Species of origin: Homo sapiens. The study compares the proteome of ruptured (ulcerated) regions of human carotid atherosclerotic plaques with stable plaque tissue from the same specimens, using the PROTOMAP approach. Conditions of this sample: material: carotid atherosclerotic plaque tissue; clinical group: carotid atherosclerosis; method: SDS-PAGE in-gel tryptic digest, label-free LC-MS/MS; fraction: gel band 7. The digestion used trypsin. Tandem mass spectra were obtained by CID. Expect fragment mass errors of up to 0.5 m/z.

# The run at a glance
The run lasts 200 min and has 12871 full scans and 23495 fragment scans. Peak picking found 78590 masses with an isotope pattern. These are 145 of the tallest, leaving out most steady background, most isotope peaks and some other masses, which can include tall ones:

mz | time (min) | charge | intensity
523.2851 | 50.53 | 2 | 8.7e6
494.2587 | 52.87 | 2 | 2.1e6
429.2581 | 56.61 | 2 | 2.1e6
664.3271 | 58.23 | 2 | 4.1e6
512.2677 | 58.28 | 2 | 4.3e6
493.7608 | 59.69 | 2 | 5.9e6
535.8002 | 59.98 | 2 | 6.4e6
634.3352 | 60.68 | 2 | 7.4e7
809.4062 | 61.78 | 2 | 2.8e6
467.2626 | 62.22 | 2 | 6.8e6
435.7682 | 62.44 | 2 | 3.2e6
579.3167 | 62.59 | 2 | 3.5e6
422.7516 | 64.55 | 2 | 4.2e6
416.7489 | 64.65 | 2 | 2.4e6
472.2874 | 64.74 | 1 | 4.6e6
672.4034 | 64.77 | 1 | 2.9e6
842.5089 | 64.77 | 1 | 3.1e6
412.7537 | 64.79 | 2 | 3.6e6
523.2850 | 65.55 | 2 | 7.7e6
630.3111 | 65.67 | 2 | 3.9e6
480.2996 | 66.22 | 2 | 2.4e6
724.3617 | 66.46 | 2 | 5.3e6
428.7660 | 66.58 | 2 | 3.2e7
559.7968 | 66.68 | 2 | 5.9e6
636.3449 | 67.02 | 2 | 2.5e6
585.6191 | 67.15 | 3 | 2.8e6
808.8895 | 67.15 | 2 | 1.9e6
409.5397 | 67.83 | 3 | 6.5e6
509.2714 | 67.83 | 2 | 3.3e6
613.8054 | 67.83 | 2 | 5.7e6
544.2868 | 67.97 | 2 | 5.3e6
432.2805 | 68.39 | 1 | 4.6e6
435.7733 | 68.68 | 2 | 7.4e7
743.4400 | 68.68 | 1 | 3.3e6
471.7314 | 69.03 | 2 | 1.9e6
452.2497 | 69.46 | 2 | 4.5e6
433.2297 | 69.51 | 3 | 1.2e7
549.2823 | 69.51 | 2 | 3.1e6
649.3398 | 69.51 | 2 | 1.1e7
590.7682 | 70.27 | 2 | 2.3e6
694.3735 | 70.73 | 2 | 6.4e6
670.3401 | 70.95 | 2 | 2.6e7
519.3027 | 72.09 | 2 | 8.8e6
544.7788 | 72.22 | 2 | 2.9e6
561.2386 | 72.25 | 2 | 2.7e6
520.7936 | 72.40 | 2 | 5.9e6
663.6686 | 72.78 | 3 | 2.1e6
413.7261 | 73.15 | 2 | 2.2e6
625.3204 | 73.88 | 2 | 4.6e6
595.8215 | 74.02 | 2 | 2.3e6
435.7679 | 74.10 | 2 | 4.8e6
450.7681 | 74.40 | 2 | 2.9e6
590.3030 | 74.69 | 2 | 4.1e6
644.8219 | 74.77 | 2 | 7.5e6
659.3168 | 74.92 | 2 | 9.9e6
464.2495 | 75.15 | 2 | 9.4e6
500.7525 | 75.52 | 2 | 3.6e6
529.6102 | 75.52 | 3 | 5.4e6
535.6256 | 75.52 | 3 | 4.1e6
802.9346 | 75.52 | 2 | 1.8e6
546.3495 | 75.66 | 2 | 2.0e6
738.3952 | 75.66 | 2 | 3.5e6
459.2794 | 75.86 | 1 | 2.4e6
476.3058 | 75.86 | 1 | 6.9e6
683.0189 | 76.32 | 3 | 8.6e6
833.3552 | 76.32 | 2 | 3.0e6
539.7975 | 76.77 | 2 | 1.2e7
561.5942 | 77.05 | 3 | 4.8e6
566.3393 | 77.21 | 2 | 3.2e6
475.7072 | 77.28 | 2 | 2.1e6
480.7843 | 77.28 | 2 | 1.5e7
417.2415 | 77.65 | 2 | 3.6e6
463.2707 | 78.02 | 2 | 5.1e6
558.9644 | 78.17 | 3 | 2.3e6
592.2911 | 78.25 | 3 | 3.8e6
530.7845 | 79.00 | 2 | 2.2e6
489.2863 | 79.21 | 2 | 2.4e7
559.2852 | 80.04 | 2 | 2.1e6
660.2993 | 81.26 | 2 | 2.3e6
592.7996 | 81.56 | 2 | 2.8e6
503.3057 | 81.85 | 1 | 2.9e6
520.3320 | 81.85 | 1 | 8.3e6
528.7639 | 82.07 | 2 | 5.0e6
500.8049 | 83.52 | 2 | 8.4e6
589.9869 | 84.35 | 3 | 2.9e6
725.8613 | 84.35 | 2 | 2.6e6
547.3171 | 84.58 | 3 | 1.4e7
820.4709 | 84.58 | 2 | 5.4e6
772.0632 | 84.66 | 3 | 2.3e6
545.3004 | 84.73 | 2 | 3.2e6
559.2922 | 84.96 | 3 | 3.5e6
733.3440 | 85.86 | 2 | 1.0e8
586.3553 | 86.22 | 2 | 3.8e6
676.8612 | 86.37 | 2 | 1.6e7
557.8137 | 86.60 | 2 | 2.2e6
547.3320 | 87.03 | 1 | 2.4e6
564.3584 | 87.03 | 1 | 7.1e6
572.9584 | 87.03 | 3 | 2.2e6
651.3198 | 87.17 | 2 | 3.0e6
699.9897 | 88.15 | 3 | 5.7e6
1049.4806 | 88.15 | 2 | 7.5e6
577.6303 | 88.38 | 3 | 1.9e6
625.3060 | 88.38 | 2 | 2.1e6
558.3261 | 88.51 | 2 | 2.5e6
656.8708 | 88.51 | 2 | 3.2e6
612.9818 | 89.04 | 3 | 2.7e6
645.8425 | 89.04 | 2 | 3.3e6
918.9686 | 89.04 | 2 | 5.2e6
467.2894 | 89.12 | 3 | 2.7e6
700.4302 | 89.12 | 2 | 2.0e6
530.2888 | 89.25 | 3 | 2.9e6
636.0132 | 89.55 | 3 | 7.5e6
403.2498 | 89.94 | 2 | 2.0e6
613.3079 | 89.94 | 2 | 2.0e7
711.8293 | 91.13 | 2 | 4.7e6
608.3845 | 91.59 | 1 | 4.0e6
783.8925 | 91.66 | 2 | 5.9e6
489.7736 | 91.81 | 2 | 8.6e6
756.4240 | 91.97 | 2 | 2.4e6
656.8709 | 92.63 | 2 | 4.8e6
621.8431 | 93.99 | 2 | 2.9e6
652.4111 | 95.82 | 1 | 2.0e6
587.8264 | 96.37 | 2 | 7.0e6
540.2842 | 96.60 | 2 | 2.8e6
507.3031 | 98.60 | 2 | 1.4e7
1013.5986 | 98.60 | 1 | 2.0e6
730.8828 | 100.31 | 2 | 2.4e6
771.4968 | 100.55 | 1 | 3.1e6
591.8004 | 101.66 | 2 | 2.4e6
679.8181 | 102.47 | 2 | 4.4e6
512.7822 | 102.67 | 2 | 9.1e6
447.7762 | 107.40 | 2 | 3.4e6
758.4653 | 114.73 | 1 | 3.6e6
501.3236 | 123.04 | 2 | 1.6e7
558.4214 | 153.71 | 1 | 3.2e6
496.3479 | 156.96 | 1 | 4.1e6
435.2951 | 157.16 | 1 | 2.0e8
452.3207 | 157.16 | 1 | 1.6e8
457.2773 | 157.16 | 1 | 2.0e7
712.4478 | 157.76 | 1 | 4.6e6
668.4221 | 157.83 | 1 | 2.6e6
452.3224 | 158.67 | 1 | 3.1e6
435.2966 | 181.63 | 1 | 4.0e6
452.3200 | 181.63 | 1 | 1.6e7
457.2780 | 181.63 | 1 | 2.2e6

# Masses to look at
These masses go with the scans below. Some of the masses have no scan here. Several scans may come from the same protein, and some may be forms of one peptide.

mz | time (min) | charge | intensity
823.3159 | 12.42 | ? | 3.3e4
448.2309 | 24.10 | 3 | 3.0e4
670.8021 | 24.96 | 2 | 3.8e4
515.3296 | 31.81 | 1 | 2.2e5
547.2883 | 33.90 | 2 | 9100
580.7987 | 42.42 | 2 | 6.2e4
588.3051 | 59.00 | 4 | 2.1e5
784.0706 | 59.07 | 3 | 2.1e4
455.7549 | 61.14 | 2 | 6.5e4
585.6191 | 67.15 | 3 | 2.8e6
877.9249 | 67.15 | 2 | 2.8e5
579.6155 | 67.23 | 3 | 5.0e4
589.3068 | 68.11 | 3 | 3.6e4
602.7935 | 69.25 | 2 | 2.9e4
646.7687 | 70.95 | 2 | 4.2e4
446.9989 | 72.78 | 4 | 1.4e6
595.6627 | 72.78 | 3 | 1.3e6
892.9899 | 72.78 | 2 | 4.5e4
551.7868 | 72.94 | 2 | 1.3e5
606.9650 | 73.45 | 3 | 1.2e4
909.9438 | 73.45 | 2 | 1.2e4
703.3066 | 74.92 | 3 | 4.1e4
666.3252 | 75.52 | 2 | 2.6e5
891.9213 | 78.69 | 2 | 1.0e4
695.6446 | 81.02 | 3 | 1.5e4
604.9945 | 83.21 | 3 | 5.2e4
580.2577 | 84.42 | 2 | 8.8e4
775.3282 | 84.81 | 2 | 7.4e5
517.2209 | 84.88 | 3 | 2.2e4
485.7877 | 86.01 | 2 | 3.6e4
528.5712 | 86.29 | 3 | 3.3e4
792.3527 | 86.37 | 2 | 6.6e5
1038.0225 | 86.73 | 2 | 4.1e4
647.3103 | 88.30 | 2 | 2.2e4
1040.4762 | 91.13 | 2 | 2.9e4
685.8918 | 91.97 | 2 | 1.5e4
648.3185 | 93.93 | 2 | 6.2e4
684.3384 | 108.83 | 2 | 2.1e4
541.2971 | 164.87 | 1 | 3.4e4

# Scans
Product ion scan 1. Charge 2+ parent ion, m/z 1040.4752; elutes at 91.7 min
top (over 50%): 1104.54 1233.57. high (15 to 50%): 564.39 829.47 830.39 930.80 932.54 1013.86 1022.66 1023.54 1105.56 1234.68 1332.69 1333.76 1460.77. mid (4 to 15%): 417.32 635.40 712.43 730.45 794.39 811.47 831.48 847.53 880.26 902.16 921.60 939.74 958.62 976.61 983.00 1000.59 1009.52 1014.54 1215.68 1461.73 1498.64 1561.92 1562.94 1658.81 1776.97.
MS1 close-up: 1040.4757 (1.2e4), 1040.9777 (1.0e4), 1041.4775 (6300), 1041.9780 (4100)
Fragment ions: y3 +LER 417.32 | y4 +F 564.39 | y5 +A 635.40 | y8 +D[Dehydrated]EA 932.54 | y10 +GD 1104.54 | y11 +E 1233.57 | y12 +V 1332.69 | y13 +Q 1460.77 | y14 +T 1561.92 | y17++ +TTN 939.74 | b8 847.53 | b9 +E 976.61 | y11-H2O 1215.68 | y15-NH3 1658.81 | b7-H2O 730.45 | b8-H2O 829.47 | b8-NH3 830.39 | b9-H2O 958.62 | b15-H2O 1498.64 | b8-NH3 M+1 831.48 | y10 M+1 1105.56 | y11 M+1 1234.68 | y12 M+1 1333.76 | y13 M+1 1461.73 | y14 M+1 1562.94
Best match: TTTTNTQVEGDD[Dehydrated]EAAFLER - 60%; or TTTTNTQVEGDDE[Dehydrated]AAFLER - 20%; or TTTTNTQVEGD[Dehydrated]DEAAFLER - 5%

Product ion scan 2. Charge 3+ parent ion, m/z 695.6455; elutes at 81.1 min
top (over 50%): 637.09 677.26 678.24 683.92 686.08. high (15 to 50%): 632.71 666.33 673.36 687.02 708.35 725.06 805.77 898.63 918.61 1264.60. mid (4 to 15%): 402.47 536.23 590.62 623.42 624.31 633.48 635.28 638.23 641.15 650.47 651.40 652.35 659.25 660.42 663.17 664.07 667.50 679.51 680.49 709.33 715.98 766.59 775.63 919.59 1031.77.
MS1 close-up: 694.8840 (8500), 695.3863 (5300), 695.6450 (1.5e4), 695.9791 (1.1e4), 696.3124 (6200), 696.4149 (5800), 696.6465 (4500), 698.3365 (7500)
Fragment ions: y4 536.23 | y5 +T 637.09 | y6 +A 708.35 | b12 1264.60 | b12++ 632.71 | b14++ +IA 725.06 | b15++ +T 775.63 | y16-H2O++ 898.63 | b13-H2O++ 680.49 | b14-H2O++ 715.98 | b15-H2O++ 766.59 | y5 M+1 638.23 | y6 M+1 709.33
Best match: GTLSVM[Oxidation]EDSAQEIATC[Carbamidomethyl]NSR - 60%

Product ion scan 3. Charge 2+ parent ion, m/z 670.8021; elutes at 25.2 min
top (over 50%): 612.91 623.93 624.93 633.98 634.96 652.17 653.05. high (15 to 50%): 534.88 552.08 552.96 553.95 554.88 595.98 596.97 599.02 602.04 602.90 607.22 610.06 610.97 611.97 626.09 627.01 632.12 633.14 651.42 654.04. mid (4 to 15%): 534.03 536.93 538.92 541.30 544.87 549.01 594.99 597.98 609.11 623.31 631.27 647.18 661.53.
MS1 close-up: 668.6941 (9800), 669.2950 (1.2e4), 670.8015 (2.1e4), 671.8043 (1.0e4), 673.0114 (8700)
Fragment ions: no assignments
Best match: RGETESEEFEK - 60%

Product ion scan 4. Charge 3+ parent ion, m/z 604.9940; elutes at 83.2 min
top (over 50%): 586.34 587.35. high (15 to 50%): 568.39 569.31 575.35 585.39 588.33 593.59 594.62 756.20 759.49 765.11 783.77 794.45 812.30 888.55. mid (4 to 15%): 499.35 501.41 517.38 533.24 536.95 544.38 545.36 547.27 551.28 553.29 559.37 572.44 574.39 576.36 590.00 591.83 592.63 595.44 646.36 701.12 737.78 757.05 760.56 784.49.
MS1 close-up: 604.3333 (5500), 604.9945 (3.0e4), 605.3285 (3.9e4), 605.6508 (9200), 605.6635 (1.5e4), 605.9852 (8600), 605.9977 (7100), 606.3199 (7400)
Fragment ions: y4 517.38 | y5 +E 646.36 | y6 +L 759.49 | y7 +E 888.55 | y8++ +L 501.41 | y9++ +A 536.95 | y10++ +A 572.44 | y12++ +QE 701.12 | y13++ +Q 765.11 | b7 812.30 | y6 M+1 760.56
Best match: [Formyl]-QKQQEAALELEELKK - 80%

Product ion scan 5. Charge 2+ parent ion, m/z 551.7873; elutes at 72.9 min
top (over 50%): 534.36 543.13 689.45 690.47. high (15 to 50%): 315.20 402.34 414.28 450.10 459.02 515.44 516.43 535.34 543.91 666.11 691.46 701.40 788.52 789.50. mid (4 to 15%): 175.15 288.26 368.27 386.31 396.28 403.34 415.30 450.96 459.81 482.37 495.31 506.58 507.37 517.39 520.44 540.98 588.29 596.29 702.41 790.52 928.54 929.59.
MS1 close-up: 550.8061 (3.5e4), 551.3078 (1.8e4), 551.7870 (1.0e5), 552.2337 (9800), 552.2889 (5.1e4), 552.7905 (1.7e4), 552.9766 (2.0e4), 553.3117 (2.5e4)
Fragment ions: y1 +R 175.15 | y2 +L 288.26 | y3 +N 402.34 | y4 +I 515.44 | y5 +C[Propionamide] 689.45 | y6 +V 788.52 | y7++ +Q 459.02 | y8++ +D 516.43 | b3 +ADQ 315.20 | b4 +V 414.28 | b5 +C[Propionamide] 588.29 | b6 +I 701.40 | b8 +NL 928.54 | b4-H2O 396.28 | prec-H2O++ 543.13 | y3 M+1 403.34 | b4 M+1 415.30 | b6 M+1 702.41 | y6 M+1 789.50 | b8 M+1 929.59
Best match: ADQVC[Propionamide]INLR - 90%

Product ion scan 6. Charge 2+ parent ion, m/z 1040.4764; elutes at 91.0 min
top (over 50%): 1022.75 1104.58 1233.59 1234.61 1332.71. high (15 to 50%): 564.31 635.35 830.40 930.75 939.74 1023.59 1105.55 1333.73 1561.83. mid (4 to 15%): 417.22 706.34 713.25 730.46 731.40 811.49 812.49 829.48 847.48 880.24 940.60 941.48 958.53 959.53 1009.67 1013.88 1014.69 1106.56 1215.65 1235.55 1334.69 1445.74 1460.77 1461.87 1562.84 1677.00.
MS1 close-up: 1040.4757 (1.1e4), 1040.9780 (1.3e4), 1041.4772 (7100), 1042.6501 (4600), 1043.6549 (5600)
Fragment ions: y3 +LER 417.22 | y4 +F 564.31 | y5 +A 635.35 | y6 +A 706.34 | y10 1104.58 | y11 +E 1233.59 | y12 +V 1332.71 | y13 +Q 1460.77 | y14 +T 1561.83 | y17++ +TTN 939.74 | b8 847.48 | b14 1445.74 | y11-H2O 1215.65 | b7-H2O 730.46 | b7-NH3 731.40 | b8-H2O 829.48 | b8-NH3 830.40 | b9-H2O 958.53 | y10 M+1 1105.55 | y11 M+1 1234.61 | y12 M+1 1333.73 | y13 M+1 1461.87 | y14 M+1 1562.84
Best match: TTTTNTQVEGDD[Dehydrated]EAAFLER - 35%; or TTTTNTQVEGD[Dehydrated]DEAAFLER - 35%; or TTTTNTQVEGDDE[Dehydrated]AAFLER - 10%

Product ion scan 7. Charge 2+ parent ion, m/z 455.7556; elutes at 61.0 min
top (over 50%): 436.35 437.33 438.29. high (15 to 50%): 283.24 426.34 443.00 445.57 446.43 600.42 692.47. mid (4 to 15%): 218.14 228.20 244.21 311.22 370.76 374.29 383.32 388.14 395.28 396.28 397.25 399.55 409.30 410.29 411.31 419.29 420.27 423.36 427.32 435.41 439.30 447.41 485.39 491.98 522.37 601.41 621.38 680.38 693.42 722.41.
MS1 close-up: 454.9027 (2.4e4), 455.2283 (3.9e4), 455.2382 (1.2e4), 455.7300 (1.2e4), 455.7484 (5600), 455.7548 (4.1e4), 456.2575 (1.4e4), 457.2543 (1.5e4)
Fragment ions: y2 +PK 244.21 | y4 +KL 485.39 | y5 +D 600.42 | b2 +YF 311.22 | b3 +D 426.34 | a2 283.24 | b3 M+1 427.32 | y5 M+1 601.41
Best match: YFDKLPK - 90%

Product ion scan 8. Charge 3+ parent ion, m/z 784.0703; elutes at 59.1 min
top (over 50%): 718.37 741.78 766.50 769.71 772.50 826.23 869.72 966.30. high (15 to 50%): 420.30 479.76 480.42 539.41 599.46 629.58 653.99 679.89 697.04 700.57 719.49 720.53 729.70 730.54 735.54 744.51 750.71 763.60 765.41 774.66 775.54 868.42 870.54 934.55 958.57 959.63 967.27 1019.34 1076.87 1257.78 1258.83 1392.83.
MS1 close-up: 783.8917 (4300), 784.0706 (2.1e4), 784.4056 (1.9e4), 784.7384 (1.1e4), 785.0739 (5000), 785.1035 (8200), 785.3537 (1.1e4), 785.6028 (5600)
Fragment ions: y4 420.30 | y9 958.57 | y9++ 479.76 | y12 +PSD 1257.78 | y12++ 629.58 | y14++ +PK 741.78 | y16++ +PA 826.23 | y17++ +S 869.72 | y20++ +GNK 1019.34 | y20+++ 679.89 | y21++ +D 1076.87 | y21+++ 718.37 | y22+++ +P 750.71 | b9 868.42 | b14 1392.83 | b14++ 697.04 | b19++ 966.30 | b22+++ +VSS 735.54 | b7 or b21-H2O+++ 700.57 | b15-H2O++ or y22-H2O+++ 744.51 | y9 M+1 959.63 | y12 M+1 1258.83
Best match: TPDGNKSPAPKPSDLRPGDVSSK - 90%

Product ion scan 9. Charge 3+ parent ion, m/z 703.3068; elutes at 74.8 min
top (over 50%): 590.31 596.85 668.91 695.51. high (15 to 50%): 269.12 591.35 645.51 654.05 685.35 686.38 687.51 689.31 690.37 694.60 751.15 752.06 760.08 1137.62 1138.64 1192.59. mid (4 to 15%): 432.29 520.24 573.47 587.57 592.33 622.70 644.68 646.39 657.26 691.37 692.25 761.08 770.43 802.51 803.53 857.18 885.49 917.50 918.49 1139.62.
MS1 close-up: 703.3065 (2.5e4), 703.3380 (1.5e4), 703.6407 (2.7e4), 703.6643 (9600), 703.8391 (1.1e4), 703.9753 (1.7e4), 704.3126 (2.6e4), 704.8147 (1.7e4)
Fragment ions: no assignments
Best match: unidentified

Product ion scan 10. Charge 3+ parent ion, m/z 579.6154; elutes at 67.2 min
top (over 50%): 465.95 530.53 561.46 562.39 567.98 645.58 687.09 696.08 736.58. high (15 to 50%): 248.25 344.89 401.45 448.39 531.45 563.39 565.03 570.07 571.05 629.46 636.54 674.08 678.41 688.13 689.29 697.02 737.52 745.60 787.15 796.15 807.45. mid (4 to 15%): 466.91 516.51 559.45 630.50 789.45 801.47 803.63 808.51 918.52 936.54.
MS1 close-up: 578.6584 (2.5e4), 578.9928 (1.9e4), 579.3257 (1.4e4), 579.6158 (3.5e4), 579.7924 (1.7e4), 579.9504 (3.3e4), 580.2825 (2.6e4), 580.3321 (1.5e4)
Fragment ions: y2 +TK 248.25 | y4 +TV 448.39 | y6 +TE 678.41 | y7 +E 807.45 | y8 +E 936.54 | b5++ 344.89 | b6 +I 801.47 | b6++ 401.45 | b7++ +E 465.95 | b8++ +E 530.53 | b10++ +TE 645.58 | b11++ +T 696.08 | b12++ +V 745.60 | b13++ +T 796.15 | y9-H2O++ 516.51 | b10-H2O++ 636.54 | b12-H2O++ 736.58 | b4-H2O or y5-H2O 559.45 | y7 M+1 808.51
Best match: QERYE[Dehydrated]IEETETVTK - 50%; or QE[Dehydrated]RYEIEETETVTK - 25%; or QERYEIE[Dehydrated]ETETVTK - 10%

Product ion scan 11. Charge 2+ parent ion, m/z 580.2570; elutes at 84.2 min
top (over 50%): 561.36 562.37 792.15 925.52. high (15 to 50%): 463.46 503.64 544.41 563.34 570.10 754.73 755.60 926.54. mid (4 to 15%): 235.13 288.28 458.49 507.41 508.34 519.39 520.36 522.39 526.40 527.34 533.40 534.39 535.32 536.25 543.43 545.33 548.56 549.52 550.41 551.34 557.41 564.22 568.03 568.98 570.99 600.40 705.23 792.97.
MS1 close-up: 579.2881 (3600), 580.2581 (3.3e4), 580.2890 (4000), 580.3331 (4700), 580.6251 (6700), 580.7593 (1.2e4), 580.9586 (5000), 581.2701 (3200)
Fragment ions: y2 +IR 288.28 | y4 +FD 550.41 | y7 +PYD 925.52 | y7++ 463.46 | b2 +SM[Oxidation] 235.13 | y4-NH3 533.40 | y7 M+1 926.54
Best match: SM[Oxidation]PYDFDIR - 95%

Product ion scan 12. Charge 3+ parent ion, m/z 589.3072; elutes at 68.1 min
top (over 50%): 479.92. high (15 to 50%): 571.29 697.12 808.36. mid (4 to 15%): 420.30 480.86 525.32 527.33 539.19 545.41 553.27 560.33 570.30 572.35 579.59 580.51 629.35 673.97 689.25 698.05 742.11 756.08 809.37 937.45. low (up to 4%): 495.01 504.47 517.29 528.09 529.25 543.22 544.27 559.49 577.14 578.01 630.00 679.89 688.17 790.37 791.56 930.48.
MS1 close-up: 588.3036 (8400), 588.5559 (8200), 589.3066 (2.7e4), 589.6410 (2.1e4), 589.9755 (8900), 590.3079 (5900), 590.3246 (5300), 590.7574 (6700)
Fragment ions: y4 420.30 | y7 +PGD 689.25 | y9++ +LR 479.92 | y12++ +PSD 629.35 | y14++ +PK 742.11 | b8 808.36 | b10++ +LR 539.19 | b13++ +PGD 673.97 | y5-H2O 517.29 | b11-NH3++ 579.59 | b8 M+1 809.37
Best match: [Formyl]-SPAPKPSDLRPGDVSSK - 35%

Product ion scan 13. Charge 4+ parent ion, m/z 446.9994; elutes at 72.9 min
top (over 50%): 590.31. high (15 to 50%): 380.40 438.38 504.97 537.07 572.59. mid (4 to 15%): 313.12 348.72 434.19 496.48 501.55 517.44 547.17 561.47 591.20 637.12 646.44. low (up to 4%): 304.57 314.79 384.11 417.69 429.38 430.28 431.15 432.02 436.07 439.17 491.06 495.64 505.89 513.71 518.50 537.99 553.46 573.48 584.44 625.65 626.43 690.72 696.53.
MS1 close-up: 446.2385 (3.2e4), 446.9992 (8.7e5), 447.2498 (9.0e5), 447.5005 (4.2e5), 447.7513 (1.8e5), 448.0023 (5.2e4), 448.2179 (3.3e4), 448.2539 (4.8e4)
Fragment ions: y4 517.44 | y5 +E 646.44 | y6++ +L 380.40 | y8++ +LE 501.55 | y9++ +A 537.07 | y10++ +A 572.59 | y4 M+1 518.50
Best match: QKQQEAALELEELKK - 99%

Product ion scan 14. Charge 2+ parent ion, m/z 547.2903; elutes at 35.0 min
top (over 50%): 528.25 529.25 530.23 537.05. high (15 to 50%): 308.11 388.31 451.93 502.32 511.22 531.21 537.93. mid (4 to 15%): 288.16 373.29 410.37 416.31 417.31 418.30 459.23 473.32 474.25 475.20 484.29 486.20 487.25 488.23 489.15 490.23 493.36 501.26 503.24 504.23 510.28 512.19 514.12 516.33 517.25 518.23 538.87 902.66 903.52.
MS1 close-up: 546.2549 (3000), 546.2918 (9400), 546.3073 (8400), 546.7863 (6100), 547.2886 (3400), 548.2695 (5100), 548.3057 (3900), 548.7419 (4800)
Fragment ions: y3 +KIK 388.31 | y4 +T 489.15 | b3 +QDE 373.29 | b4 +T 474.25 | prec-H2O++ 537.05
Best match: QDETQTKIK at M+3 - 20%; or RM[Oxidation]SVTEGGIK - 5%

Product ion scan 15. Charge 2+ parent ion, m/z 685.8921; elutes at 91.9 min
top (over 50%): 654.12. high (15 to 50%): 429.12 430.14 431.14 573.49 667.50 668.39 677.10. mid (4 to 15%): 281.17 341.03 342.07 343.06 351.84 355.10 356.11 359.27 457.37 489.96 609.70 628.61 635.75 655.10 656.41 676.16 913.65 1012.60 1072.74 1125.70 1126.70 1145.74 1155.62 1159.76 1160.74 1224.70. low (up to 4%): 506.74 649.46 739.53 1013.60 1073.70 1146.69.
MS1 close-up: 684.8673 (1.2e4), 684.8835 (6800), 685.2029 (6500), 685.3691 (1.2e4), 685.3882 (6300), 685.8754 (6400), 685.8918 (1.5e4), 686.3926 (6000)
Fragment ions: y3 +LVK 359.27 | y10 1072.74 | y11 +S 1159.76 | b9 913.65 | b10 +V 1012.60 | b11 +L 1125.70 | b12 +V 1224.70 | b3-H2O 281.17 | prec-H2O++ 677.10 | b10 M+1 1013.60 | y10 M+1 1073.70 | b11 M+1 1126.70 | y11 M+1 1160.74
Best match: QT[Dehydrated]SPVSAM[Oxidation]LVLVK - 80%

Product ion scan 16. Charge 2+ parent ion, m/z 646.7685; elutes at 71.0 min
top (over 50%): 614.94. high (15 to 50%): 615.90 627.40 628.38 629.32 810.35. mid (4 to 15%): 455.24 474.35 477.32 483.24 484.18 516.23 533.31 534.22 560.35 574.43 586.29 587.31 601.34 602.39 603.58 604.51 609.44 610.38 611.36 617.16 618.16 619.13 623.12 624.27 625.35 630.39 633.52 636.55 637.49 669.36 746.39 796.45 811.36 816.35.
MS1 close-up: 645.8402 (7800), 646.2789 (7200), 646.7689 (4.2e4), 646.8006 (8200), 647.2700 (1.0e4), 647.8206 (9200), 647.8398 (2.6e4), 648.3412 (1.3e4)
Fragment ions: y4 477.32 | y5 +M[Oxidation] 624.27 | y6 +W 810.35 | y7++ +H 474.35 | b4 483.24 | b5 +W 669.36 | b6 +M[Oxidation] 816.35 | a4 455.24 | b4 M+1 484.18 | y5 M+1 625.35 | y6 M+1 811.36
Best match: [Gln->pyro-Glu]-QYAHWM[Oxidation]AAC[Carbamidomethyl]R - 90%

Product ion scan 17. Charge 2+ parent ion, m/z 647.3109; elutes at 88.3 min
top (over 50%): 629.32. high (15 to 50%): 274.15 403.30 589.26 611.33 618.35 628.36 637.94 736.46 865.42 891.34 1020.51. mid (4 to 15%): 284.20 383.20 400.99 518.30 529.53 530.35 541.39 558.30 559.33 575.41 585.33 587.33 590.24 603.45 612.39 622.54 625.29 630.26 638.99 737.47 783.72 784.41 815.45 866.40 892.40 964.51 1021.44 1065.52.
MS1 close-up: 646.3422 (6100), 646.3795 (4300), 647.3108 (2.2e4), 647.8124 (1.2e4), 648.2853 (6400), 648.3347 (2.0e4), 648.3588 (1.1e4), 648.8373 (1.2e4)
Fragment ions: y2 +VR 274.15 | y3 +E 403.30 | y4 +D 518.30 | y5 +A 589.26 | y6 +F 736.46 | y7 +E 865.42 | y8 +V 964.51 | b5 558.30 | b8 +FAD 891.34 | b9 +E 1020.51 | a5 530.35 | prec-H2O++ 637.94 | y5 M+1 590.24 | y6 M+1 737.47 | y7 M+1 866.40 | b8 M+1 892.40 | b9 M+1 1021.44
Best match: M[Oxidation]VT[Dehydrated]VEFADEVR - 65%

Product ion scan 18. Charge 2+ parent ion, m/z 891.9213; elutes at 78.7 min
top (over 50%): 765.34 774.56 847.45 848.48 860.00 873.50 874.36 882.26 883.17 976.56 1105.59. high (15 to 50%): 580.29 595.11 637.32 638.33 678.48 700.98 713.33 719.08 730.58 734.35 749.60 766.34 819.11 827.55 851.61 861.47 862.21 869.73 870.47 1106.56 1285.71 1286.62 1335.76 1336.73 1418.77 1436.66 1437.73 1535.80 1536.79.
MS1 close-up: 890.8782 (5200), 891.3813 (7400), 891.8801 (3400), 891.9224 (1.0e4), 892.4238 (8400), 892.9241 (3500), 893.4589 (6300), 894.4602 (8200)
Fragment ions: y6 678.48 | y12++ 749.60 | b5 734.35 | b6 +I 847.45 | b7 +E 976.56 | b8 +E 1105.59 | b10 +TE 1335.76 | b11 +T 1436.66 | b11++ 719.08 | b12 +V 1535.80 | b13++ +T 819.11 | b11-H2O 1418.77 | prec-H2O++ 883.17 | b8 M+1 1106.56 | b10 M+1 1336.73 | b11 M+1 1437.73 | b12 M+1 1536.79
Best match: [Formyl]-QERYEIEETETVTK - 85%

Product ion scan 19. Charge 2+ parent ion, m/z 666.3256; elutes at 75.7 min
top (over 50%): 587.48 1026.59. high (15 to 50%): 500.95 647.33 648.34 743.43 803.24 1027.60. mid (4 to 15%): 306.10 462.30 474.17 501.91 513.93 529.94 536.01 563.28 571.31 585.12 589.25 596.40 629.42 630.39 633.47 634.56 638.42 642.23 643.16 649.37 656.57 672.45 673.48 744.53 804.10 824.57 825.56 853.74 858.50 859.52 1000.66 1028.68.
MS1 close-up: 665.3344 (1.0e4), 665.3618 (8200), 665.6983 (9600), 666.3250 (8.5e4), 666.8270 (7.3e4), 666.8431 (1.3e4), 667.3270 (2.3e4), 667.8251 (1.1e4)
Fragment ions: y3 +C[Propionamide]LR 462.30 | y5 +PL 672.45 | y6 +A 743.43 | y7 +D 858.50 | y9 +PA 1026.59 | y9++ 513.93 | y10++ +M[Oxidation] 587.48 | b3 +SAM[Oxidation] 306.10 | b5 +PA 474.17 | b6 +D 589.25 | b6-H2O 571.31 | b7-H2O 642.23 | b7-H2O M+1 643.16 | y6 M+1 744.53 | y7 M+1 859.52 | y9 M+1 1027.60
Best match: SAM[Oxidation]PADAPLC[Propionamide]LR - 70%

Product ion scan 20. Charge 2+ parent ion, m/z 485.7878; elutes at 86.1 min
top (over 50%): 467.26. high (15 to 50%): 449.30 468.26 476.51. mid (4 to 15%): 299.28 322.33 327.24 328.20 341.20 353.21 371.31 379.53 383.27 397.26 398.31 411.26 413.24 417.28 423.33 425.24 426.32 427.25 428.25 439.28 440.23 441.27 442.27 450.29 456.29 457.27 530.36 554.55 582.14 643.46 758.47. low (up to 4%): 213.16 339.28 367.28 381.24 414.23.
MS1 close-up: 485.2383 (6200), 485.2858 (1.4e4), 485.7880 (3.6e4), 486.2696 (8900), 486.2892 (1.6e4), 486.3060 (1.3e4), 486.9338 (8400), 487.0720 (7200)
Fragment ions: y3 +NKR 417.28 | y4 +I 530.36 | y5 +L 643.46 | y5++ 322.33 | y6 +D 758.47 | b2 +[Formyl]-AL 213.16 | b3 +D 328.20 | b4 +L 441.27 | b4-H2O 423.33 | a4 413.24
Best match: [Formyl]-ALDLINKR - 70%

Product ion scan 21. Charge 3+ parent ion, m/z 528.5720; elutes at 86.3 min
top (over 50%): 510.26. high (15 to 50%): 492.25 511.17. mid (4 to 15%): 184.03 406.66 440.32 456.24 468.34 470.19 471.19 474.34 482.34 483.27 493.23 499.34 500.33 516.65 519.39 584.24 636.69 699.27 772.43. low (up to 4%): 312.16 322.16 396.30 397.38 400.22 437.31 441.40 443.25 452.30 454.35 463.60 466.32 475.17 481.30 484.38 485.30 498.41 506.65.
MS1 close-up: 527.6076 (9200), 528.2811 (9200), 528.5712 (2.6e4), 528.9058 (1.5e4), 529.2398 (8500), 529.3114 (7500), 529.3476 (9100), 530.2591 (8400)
Fragment ions: y2 +FR 322.16 | y3 +D 437.31 | y4 +M[Oxidation] 584.24 | y5 +D 699.27 | y6++ +L 406.66 | b3 +DPV 312.16 | b5 +AS 470.19 | b8 +TSN 772.43 | b9++ +L 443.25 | b5-H2O 452.30
Best match: DPVASTSNLDM[Oxidation]DFR - 99%

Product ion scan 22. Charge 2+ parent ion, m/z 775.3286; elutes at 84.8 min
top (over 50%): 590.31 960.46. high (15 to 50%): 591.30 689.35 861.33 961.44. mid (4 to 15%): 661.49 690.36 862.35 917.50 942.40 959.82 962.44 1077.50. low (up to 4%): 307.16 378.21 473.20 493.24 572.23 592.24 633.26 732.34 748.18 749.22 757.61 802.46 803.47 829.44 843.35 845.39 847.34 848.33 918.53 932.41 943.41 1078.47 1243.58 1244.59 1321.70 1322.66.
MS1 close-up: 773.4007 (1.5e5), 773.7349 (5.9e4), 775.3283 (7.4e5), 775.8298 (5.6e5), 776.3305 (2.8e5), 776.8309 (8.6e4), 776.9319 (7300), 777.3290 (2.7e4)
Fragment ions: y2 +C[Carbamidomethyl]K 307.16 | y3 +A 378.21 | y4 +D 493.24 | y5 +P 590.31 | y6 +V 689.35 | y7 +I 802.46 | y8 +D 917.50 | y9 +C[Carbamidomethyl] 1077.50 | y11++ +DE 661.49 | b4 473.20 | b5 +C[Carbamidomethyl] 633.26 | b6 +D 748.18 | b7 +I 861.33 | b8 +V 960.46 | b11 +PDA 1243.58 | b7-H2O 843.35 | b8-H2O 942.40 | a8 932.41 | y5 M+1 591.30 | y6 M+1 690.36 | b6 M+1 749.22 | y7 M+1 803.47 | b7 M+1 862.35 | y8 M+1 918.53 | b8 M+1 961.44 | y9 M+1 1078.47 | b11 M+1 1244.59
Best match: DIDEC[Carbamidomethyl]DIVPDAC[Carbamidomethyl]K - 99%

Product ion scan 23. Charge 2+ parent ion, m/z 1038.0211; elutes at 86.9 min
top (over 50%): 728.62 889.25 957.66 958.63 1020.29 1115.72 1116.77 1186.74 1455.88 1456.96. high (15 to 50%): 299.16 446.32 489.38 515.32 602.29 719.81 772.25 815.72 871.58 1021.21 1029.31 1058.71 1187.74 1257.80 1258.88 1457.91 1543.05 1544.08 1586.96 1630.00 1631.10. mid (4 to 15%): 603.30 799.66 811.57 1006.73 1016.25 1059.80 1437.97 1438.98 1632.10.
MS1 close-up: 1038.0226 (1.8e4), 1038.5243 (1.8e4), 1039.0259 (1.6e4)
Fragment ions: y5 489.38 | y9 957.66 | y10 +T 1058.71 | y11 +G 1115.72 | y12 +A 1186.74 | y13 +A 1257.80 | y15 +PT 1455.88 | y15++ 728.62 | y16 +S 1543.05 | y16++ 772.25 | y17 +S 1630.00 | y17++ 815.72 | y18++ +F 889.25 | b3 +[Formyl]-GNV 299.16 | b4 +F 446.32 | b16 1586.96 | y15-H2O 1437.97 | b5-H2O 515.32 | b6-H2O 602.29 | b9-H2O 871.58 | prec-H2O++ 1029.31 | y9 M+1 958.63 | y10 M+1 1059.80 | y11 M+1 1116.77 | y12 M+1 1187.74 | y13 M+1 1258.88 | y15-H2O M+1 1438.98 | y15 M+1 1456.96 | y16 M+1 1544.08 | y17 M+1 1631.10
Best match: [Formyl]-GNVFSSPTAAGTPNKETAGLK - 85%

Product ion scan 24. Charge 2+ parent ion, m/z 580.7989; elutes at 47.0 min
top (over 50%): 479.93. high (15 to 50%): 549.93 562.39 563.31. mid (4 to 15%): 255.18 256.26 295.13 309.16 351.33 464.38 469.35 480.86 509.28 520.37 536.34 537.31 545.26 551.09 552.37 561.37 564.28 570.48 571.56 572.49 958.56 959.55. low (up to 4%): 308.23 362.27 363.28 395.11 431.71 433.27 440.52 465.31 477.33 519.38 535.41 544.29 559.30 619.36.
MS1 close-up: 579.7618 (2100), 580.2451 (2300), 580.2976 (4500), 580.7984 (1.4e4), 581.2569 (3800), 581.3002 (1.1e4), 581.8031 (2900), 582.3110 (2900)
Fragment ions: y4 537.31 | y4-NH3 520.37 | a3 362.27
Best match: [Acetyl]-M[Oxidation]LSSFPHRK - 90%

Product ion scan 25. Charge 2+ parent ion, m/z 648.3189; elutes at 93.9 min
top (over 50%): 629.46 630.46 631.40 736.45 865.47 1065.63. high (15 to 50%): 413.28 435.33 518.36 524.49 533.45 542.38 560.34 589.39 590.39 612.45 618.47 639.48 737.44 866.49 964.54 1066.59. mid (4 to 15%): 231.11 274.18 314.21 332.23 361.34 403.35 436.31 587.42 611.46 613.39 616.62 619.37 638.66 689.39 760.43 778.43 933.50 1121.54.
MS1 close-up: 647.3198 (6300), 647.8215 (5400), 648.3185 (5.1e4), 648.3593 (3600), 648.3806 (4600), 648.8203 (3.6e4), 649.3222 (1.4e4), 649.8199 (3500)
Fragment ions: y2 +VR 274.18 | y3 +E 403.35 | y4 +D 518.36 | y5 +A 589.39 | y6 +F 736.45 | y7 +E 865.47 | y8 +V 964.54 | y9 +T 1065.63 | y9++ 533.45 | b2 +MV 231.11 | b3 +T 332.23 | b5 +VE 560.34 | b7 +FA 778.43 | b10 +DEV 1121.54 | y9-H2O++ 524.49 | b3-H2O 314.21 | b4-H2O 413.28 | b5-H2O 542.38 | b6-H2O 689.39 | b7-H2O 760.43 | prec-H2O++ 639.48 | y5 M+1 590.39 | y6 M+1 737.44 | y7 M+1 866.49 | y9 M+1 1066.59
Best match: MVTVEFADEVR - 99%

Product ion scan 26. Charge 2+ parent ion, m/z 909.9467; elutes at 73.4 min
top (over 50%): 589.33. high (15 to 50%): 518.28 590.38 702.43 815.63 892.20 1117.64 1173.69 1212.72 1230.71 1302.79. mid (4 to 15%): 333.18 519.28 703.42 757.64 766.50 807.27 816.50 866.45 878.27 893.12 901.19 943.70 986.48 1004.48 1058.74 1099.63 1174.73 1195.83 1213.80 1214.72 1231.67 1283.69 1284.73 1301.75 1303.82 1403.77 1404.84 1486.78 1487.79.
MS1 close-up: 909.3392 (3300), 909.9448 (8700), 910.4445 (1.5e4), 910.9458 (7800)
Fragment ions: y3 +SAR 333.18 | y5 +GQ 518.28 | y6 +A 589.33 | y7 +I 702.43 | y8 +L 815.63 | y9 +Q 943.70 | y10 +D 1058.74 | y11 +D 1173.69 | y12 +E 1302.79 | y13 +T 1403.77 | y14++ +Q 766.50 | b9 1004.48 | b10 +L 1117.64 | b11 +I 1230.71 | b12 +A 1301.75 | b14 +GQ 1486.78 | y14-H2O++ 757.64 | b9-H2O 986.48 | b10-H2O 1099.63 | b11-H2O 1212.72 | b12-H2O 1283.69 | prec-H2O++ 901.19 | y5 M+1 519.28 | y6 M+1 590.38 | y7 M+1 703.42 | y8 M+1 816.50 | y11 M+1 1174.73 | b11-H2O M+1 1213.80 | b11 M+1 1231.67 | y12 M+1 1303.82 | y13 M+1 1404.84 | b14 M+1 1487.79
Best match: TSVQTEDDQLIAGQSAR - 99%

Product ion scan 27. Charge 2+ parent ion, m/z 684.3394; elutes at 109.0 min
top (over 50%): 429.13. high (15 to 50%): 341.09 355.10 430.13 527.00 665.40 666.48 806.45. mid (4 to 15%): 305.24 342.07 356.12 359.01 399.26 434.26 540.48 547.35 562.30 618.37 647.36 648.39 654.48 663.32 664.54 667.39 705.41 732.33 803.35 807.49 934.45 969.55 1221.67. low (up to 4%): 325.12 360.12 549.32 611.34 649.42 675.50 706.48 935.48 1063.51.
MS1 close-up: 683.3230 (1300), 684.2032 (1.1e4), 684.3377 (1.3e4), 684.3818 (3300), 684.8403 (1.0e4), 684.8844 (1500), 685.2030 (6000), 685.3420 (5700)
Fragment ions: y3 +GTK 305.24 | y4 +E 434.26 | y5 +I 547.35 | y6 +A 618.37 | y7 +S 705.41 | y8 +T 806.45 | y9 +Y 969.55 | y10++ +Q 549.32 | b3 +[Formyl]-LEQ 399.26 | b4 +Y 562.30 | b5 +T 663.32 | b8 +SAI 934.45 | b9 +E 1063.51 | b11 +GT 1221.67 | b6-H2O 732.33 | b7-H2O 803.35 | prec-H2O++ 675.50 | y7 M+1 706.48 | y8 M+1 807.49 | b8 M+1 935.48
Best match: [Formyl]-LEQYTSAIEGTK - 85%

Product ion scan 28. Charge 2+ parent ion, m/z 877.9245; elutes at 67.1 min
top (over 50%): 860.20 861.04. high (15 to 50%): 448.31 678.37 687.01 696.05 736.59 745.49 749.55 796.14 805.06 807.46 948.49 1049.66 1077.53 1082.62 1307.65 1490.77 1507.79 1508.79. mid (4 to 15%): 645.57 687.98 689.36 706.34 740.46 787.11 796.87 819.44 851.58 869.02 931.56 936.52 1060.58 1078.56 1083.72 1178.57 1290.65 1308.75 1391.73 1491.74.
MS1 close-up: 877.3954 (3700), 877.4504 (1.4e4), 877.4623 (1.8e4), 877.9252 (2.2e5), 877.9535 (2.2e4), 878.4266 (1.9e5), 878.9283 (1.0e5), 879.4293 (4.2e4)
Relative to scan 18, the neutral mass is about 27.99 Da lighter. The peaks in common include that scan's y6 and y12++. Shifted by that mass: scan 18's b5 to 706.34, b6 to 819.44, b7 to 948.49, b8 to 1077.53, b10 to 1307.65.
Fragment ions: y4 448.31 | y6 +TE 678.37 | y7 +E 807.46 | y8 +E 936.52 | y9 +I 1049.66 | y12++ +RYE 749.55 | b5 706.34 | b6 +I 819.44 | b7 +E 948.49 | b8 +E 1077.53 | b10 +TE 1307.65 | b12 +TV 1507.79 | y12-H2O++ 740.46 | b5-NH3 689.36 | b8-NH3 1060.58 | b10-NH3 1290.65 | b10-H2O++ 645.57 | b11-NH3 1391.73 | b11-H2O++ 696.05 | b12-NH3 1490.77 | b13++ or y13-H2O++ 805.06 | prec-H2O++ 869.02 | b8 M+1 1078.56 | b10 M+1 1308.75 | b12-NH3 M+1 1491.74 | b12 M+1 1508.79
Best match: QERYEIEETETVTK - 99%

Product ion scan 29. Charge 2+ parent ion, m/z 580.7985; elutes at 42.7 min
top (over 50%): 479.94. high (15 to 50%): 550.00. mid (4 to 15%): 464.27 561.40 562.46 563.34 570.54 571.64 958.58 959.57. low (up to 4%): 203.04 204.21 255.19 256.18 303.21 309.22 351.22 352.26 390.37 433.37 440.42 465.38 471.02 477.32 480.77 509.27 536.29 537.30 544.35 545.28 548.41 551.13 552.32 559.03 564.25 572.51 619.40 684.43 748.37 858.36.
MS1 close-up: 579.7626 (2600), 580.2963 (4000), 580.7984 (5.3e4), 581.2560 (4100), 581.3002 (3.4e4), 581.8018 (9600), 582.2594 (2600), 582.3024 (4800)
Fragment ions: y3 +HRK 440.42 | b3 +[Acetyl]-M[Oxidation]LS 390.37 | b4 +S 477.32
Best match: [Acetyl]-M[Oxidation]LSSFPHRK - 90%

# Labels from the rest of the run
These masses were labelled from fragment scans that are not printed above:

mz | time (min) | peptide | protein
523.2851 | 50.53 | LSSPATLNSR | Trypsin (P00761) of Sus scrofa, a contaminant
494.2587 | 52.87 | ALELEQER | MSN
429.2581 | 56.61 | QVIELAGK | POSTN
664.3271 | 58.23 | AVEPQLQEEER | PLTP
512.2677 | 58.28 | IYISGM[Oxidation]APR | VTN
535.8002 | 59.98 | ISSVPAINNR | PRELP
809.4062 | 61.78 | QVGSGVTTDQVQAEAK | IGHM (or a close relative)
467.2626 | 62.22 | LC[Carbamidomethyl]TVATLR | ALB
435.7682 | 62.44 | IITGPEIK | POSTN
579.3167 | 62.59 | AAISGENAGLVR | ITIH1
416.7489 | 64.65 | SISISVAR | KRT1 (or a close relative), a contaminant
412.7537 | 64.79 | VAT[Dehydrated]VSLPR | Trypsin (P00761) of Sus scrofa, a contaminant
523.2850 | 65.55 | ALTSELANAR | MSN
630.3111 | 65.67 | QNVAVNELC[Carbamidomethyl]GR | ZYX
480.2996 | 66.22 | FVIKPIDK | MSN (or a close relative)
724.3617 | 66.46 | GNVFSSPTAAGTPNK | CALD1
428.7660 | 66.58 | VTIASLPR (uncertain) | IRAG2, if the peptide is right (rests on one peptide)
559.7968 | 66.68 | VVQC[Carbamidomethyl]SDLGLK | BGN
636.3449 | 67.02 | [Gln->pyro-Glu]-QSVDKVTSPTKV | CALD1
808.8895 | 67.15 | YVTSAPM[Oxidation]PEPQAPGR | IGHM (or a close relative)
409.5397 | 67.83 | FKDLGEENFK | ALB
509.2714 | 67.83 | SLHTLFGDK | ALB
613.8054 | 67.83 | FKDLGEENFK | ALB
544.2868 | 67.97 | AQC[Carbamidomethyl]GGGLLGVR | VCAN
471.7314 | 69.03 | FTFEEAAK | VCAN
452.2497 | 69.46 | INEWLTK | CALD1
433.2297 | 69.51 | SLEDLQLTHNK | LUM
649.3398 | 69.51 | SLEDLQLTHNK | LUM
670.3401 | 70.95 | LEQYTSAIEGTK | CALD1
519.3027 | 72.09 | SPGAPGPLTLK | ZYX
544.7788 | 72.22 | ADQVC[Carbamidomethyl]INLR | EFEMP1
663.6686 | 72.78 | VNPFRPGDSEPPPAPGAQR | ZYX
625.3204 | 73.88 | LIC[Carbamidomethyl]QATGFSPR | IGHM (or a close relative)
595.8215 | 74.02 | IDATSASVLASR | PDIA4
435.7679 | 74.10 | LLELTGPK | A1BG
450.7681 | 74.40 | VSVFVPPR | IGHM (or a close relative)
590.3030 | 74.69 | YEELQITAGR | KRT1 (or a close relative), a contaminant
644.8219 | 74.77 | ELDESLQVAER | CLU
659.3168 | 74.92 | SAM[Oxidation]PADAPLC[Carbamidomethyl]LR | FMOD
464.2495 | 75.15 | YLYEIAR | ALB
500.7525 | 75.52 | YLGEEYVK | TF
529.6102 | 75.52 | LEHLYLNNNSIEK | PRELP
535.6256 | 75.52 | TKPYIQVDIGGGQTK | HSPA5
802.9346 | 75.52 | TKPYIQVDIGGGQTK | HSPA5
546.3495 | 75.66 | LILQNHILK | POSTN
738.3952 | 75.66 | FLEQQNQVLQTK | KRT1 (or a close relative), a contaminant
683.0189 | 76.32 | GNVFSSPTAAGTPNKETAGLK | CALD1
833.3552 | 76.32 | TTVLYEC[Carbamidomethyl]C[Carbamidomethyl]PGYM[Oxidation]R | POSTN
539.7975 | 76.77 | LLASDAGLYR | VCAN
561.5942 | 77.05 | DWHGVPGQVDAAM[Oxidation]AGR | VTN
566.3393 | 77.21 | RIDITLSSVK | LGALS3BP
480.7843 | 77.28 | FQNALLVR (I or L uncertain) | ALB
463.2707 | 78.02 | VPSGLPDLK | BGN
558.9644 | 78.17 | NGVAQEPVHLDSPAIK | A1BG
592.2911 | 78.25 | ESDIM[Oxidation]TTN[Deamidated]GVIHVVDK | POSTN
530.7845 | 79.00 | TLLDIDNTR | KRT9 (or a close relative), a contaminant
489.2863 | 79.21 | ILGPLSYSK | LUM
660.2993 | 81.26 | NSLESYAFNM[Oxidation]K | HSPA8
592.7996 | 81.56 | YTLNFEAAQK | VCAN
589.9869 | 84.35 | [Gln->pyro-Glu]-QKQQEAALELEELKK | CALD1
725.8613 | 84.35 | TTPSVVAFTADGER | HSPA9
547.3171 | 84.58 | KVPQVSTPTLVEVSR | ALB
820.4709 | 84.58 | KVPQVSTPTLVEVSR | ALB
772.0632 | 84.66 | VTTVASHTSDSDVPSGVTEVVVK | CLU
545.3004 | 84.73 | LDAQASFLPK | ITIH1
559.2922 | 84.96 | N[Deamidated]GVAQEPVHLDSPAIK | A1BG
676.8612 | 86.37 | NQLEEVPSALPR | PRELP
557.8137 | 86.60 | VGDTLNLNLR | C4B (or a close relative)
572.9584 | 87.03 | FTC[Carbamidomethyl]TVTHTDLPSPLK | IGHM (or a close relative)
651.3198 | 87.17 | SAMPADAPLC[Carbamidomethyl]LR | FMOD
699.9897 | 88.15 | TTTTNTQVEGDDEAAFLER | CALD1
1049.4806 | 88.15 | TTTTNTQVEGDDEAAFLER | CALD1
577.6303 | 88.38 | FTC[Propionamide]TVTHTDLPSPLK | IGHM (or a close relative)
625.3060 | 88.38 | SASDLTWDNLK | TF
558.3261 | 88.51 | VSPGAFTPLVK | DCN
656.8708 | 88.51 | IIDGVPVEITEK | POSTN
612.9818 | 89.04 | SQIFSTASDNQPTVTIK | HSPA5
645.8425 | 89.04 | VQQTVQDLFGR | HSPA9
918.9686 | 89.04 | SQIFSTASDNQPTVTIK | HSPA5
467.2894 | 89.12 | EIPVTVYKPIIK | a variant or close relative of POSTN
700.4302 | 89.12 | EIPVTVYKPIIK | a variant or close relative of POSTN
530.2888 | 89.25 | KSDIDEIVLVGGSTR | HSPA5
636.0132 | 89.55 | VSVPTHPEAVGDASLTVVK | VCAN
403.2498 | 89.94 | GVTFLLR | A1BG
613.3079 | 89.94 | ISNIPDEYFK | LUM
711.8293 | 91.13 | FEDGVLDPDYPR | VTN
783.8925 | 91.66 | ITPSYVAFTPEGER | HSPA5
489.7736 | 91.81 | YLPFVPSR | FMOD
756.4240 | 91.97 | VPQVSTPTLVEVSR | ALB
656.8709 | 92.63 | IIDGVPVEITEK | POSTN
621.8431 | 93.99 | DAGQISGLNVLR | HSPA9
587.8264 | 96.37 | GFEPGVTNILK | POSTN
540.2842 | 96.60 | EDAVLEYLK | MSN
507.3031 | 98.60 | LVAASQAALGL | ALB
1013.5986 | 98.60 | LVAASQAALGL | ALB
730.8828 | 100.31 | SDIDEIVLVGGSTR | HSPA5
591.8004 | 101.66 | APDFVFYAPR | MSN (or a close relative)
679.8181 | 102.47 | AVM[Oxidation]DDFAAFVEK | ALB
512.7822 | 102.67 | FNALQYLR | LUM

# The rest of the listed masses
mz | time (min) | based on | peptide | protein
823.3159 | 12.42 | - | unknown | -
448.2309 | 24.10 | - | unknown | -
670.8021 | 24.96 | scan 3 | RGETESEEFEK (uncertain) | CALD1, if the peptide is right
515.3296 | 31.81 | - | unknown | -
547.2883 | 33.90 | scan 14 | QDETQTKIK at M+3 (only a guess) | CTNNA1, if the peptide is right
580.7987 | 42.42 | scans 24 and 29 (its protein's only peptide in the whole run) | [Acetyl]-M[Oxidation]LSSFPHRK | GARIN1B (rests on one peptide)
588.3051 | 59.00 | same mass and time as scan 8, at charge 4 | TPDGNKSPAPKPSDLRPGDVSSK | CALD1
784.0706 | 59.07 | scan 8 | TPDGNKSPAPKPSDLRPGDVSSK | CALD1
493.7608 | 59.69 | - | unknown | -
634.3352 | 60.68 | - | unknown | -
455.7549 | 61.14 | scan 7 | YFDKLPK | OMD
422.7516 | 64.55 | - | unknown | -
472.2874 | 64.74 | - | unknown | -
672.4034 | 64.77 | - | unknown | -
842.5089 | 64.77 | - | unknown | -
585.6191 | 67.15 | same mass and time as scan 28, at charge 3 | QERYEIEETETVTK | CALD1
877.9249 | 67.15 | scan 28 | QERYEIEETETVTK | CALD1
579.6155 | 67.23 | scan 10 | QERYE[Dehydrated]IEETETVTK (site uncertain) | CALD1
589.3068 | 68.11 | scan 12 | [Formyl]-SPAPKPSDLRPGDVSSK (only a guess) | CALD1, if the peptide is right
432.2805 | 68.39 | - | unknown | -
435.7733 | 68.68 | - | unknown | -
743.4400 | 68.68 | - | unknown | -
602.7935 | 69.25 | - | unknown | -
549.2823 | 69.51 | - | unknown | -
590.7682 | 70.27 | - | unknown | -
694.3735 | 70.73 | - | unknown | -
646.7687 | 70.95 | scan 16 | [Gln->pyro-Glu]-QYAHWM[Oxidation]AAC[Carbamidomethyl]R | FERMT2
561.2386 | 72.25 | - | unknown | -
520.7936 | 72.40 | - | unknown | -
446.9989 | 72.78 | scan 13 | QKQQEAALELEELKK | CALD1
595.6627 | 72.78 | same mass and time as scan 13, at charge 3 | QKQQEAALELEELKK | CALD1
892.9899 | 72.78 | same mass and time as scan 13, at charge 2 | QKQQEAALELEELKK | CALD1
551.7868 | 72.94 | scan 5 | ADQVC[Propionamide]INLR | EFEMP1
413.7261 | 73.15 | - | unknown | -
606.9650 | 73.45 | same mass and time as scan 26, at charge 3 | TSVQTEDDQLIAGQSAR | CTNNA1 (or a close relative)
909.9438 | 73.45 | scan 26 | TSVQTEDDQLIAGQSAR | CTNNA1 (or a close relative)
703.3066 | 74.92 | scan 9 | unknown | -
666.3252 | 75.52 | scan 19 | SAM[Oxidation]PADAPLC[Propionamide]LR (uncertain) | FMOD, if the peptide is right
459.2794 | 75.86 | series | likely a PEG-type polymer or detergent, in a series with steps of C2H4O | -
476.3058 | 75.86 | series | likely a PEG-type polymer or detergent, in a series with steps of C2H4O | -
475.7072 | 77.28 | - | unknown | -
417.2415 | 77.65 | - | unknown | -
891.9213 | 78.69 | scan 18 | [Formyl]-QERYEIEETETVTK | CALD1
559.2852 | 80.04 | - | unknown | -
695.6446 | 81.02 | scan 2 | GTLSVM[Oxidation]EDSAQEIATC[Carbamidomethyl]NSR (uncertain) | BCAM, if the peptide is right
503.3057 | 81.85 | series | likely a PEG-type polymer or detergent, in a series with steps of C2H4O | -
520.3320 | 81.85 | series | likely a PEG-type polymer or detergent, in a series with steps of C2H4O | -
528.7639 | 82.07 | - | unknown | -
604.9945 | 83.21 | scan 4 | [Formyl]-QKQQEAALELEELKK (uncertain) | CALD1, if the peptide is right
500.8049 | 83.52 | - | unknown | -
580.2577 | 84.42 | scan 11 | SM[Oxidation]PYDFDIR | SULF1
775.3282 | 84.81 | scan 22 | DIDEC[Carbamidomethyl]DIVPDAC[Carbamidomethyl]K | EFEMP1
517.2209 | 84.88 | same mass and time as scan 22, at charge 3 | DIDEC[Carbamidomethyl]DIVPDAC[Carbamidomethyl]K | EFEMP1
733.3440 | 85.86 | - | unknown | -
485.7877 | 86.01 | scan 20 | [Formyl]-ALDLINKR (uncertain) | HRG, if the peptide is right
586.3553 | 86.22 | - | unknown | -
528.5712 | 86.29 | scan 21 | DPVASTSNLDM[Oxidation]DFR | PLTP
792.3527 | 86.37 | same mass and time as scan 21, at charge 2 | DPVASTSNLDM[Oxidation]DFR | PLTP
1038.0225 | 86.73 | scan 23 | [Formyl]-GNVFSSPTAAGTPNKETAGLK | CALD1
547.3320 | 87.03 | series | likely a PEG-type polymer or detergent, in a series with steps of C2H4O | -
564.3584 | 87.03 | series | likely a PEG-type polymer or detergent, in a series with steps of C2H4O | -
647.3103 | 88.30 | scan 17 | M[Oxidation]VT[Dehydrated]VEFADEVR (uncertain) | FERMT2, if the peptide is right
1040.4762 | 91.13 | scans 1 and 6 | TTTTNTQVEGDD[Dehydrated]EAAFLER (site uncertain) | CALD1
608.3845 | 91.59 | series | likely a PEG-type polymer or detergent, in a series with steps of C2H4O | -
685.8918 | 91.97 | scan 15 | QT[Dehydrated]SPVSAM[Oxidation]LVLVK (uncertain) | EFEMP1, if the peptide is right
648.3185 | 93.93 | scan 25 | MVTVEFADEVR | FERMT2
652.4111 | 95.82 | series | likely a PEG-type polymer or detergent, in a series with steps of C2H4O | -
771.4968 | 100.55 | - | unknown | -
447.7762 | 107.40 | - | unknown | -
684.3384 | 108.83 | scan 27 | [Formyl]-LEQYTSAIEGTK | CALD1
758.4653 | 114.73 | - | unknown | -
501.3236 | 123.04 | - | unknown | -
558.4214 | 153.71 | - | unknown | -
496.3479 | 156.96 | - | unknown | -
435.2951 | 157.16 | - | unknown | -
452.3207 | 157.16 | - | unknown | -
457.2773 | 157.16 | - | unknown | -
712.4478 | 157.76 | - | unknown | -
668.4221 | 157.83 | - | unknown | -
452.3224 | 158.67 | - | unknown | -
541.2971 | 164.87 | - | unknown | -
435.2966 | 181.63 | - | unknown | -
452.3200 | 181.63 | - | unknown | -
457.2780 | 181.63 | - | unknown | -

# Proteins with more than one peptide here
- Scans 1, 6, 8, 10, 13, 18, 23, 27 and 28: 6 peptides of Caldesmon (CALD1, Q05682). These scans cover residues 81-99, 157-170, 556-570, 679-690, 719-739 and 753-775 of its 793 residues. Scans 3, 4 and 12 may belong here too.
- Scans 5 and 22: 2 peptides of EGF-containing fibulin-like extracellular matrix protein 1 (EFEMP1, Q12805). These scans cover residues 44-56 and 186-194 of its 493 residues. Scan 15 may belong here too.
- Scans 16 and 25: 2 peptides of Fermitin family homolog 2 (FERMT2, Q96AC1). These scans cover residues 463-472 and 623-633 of its 680 residues. Scan 17 may belong here too.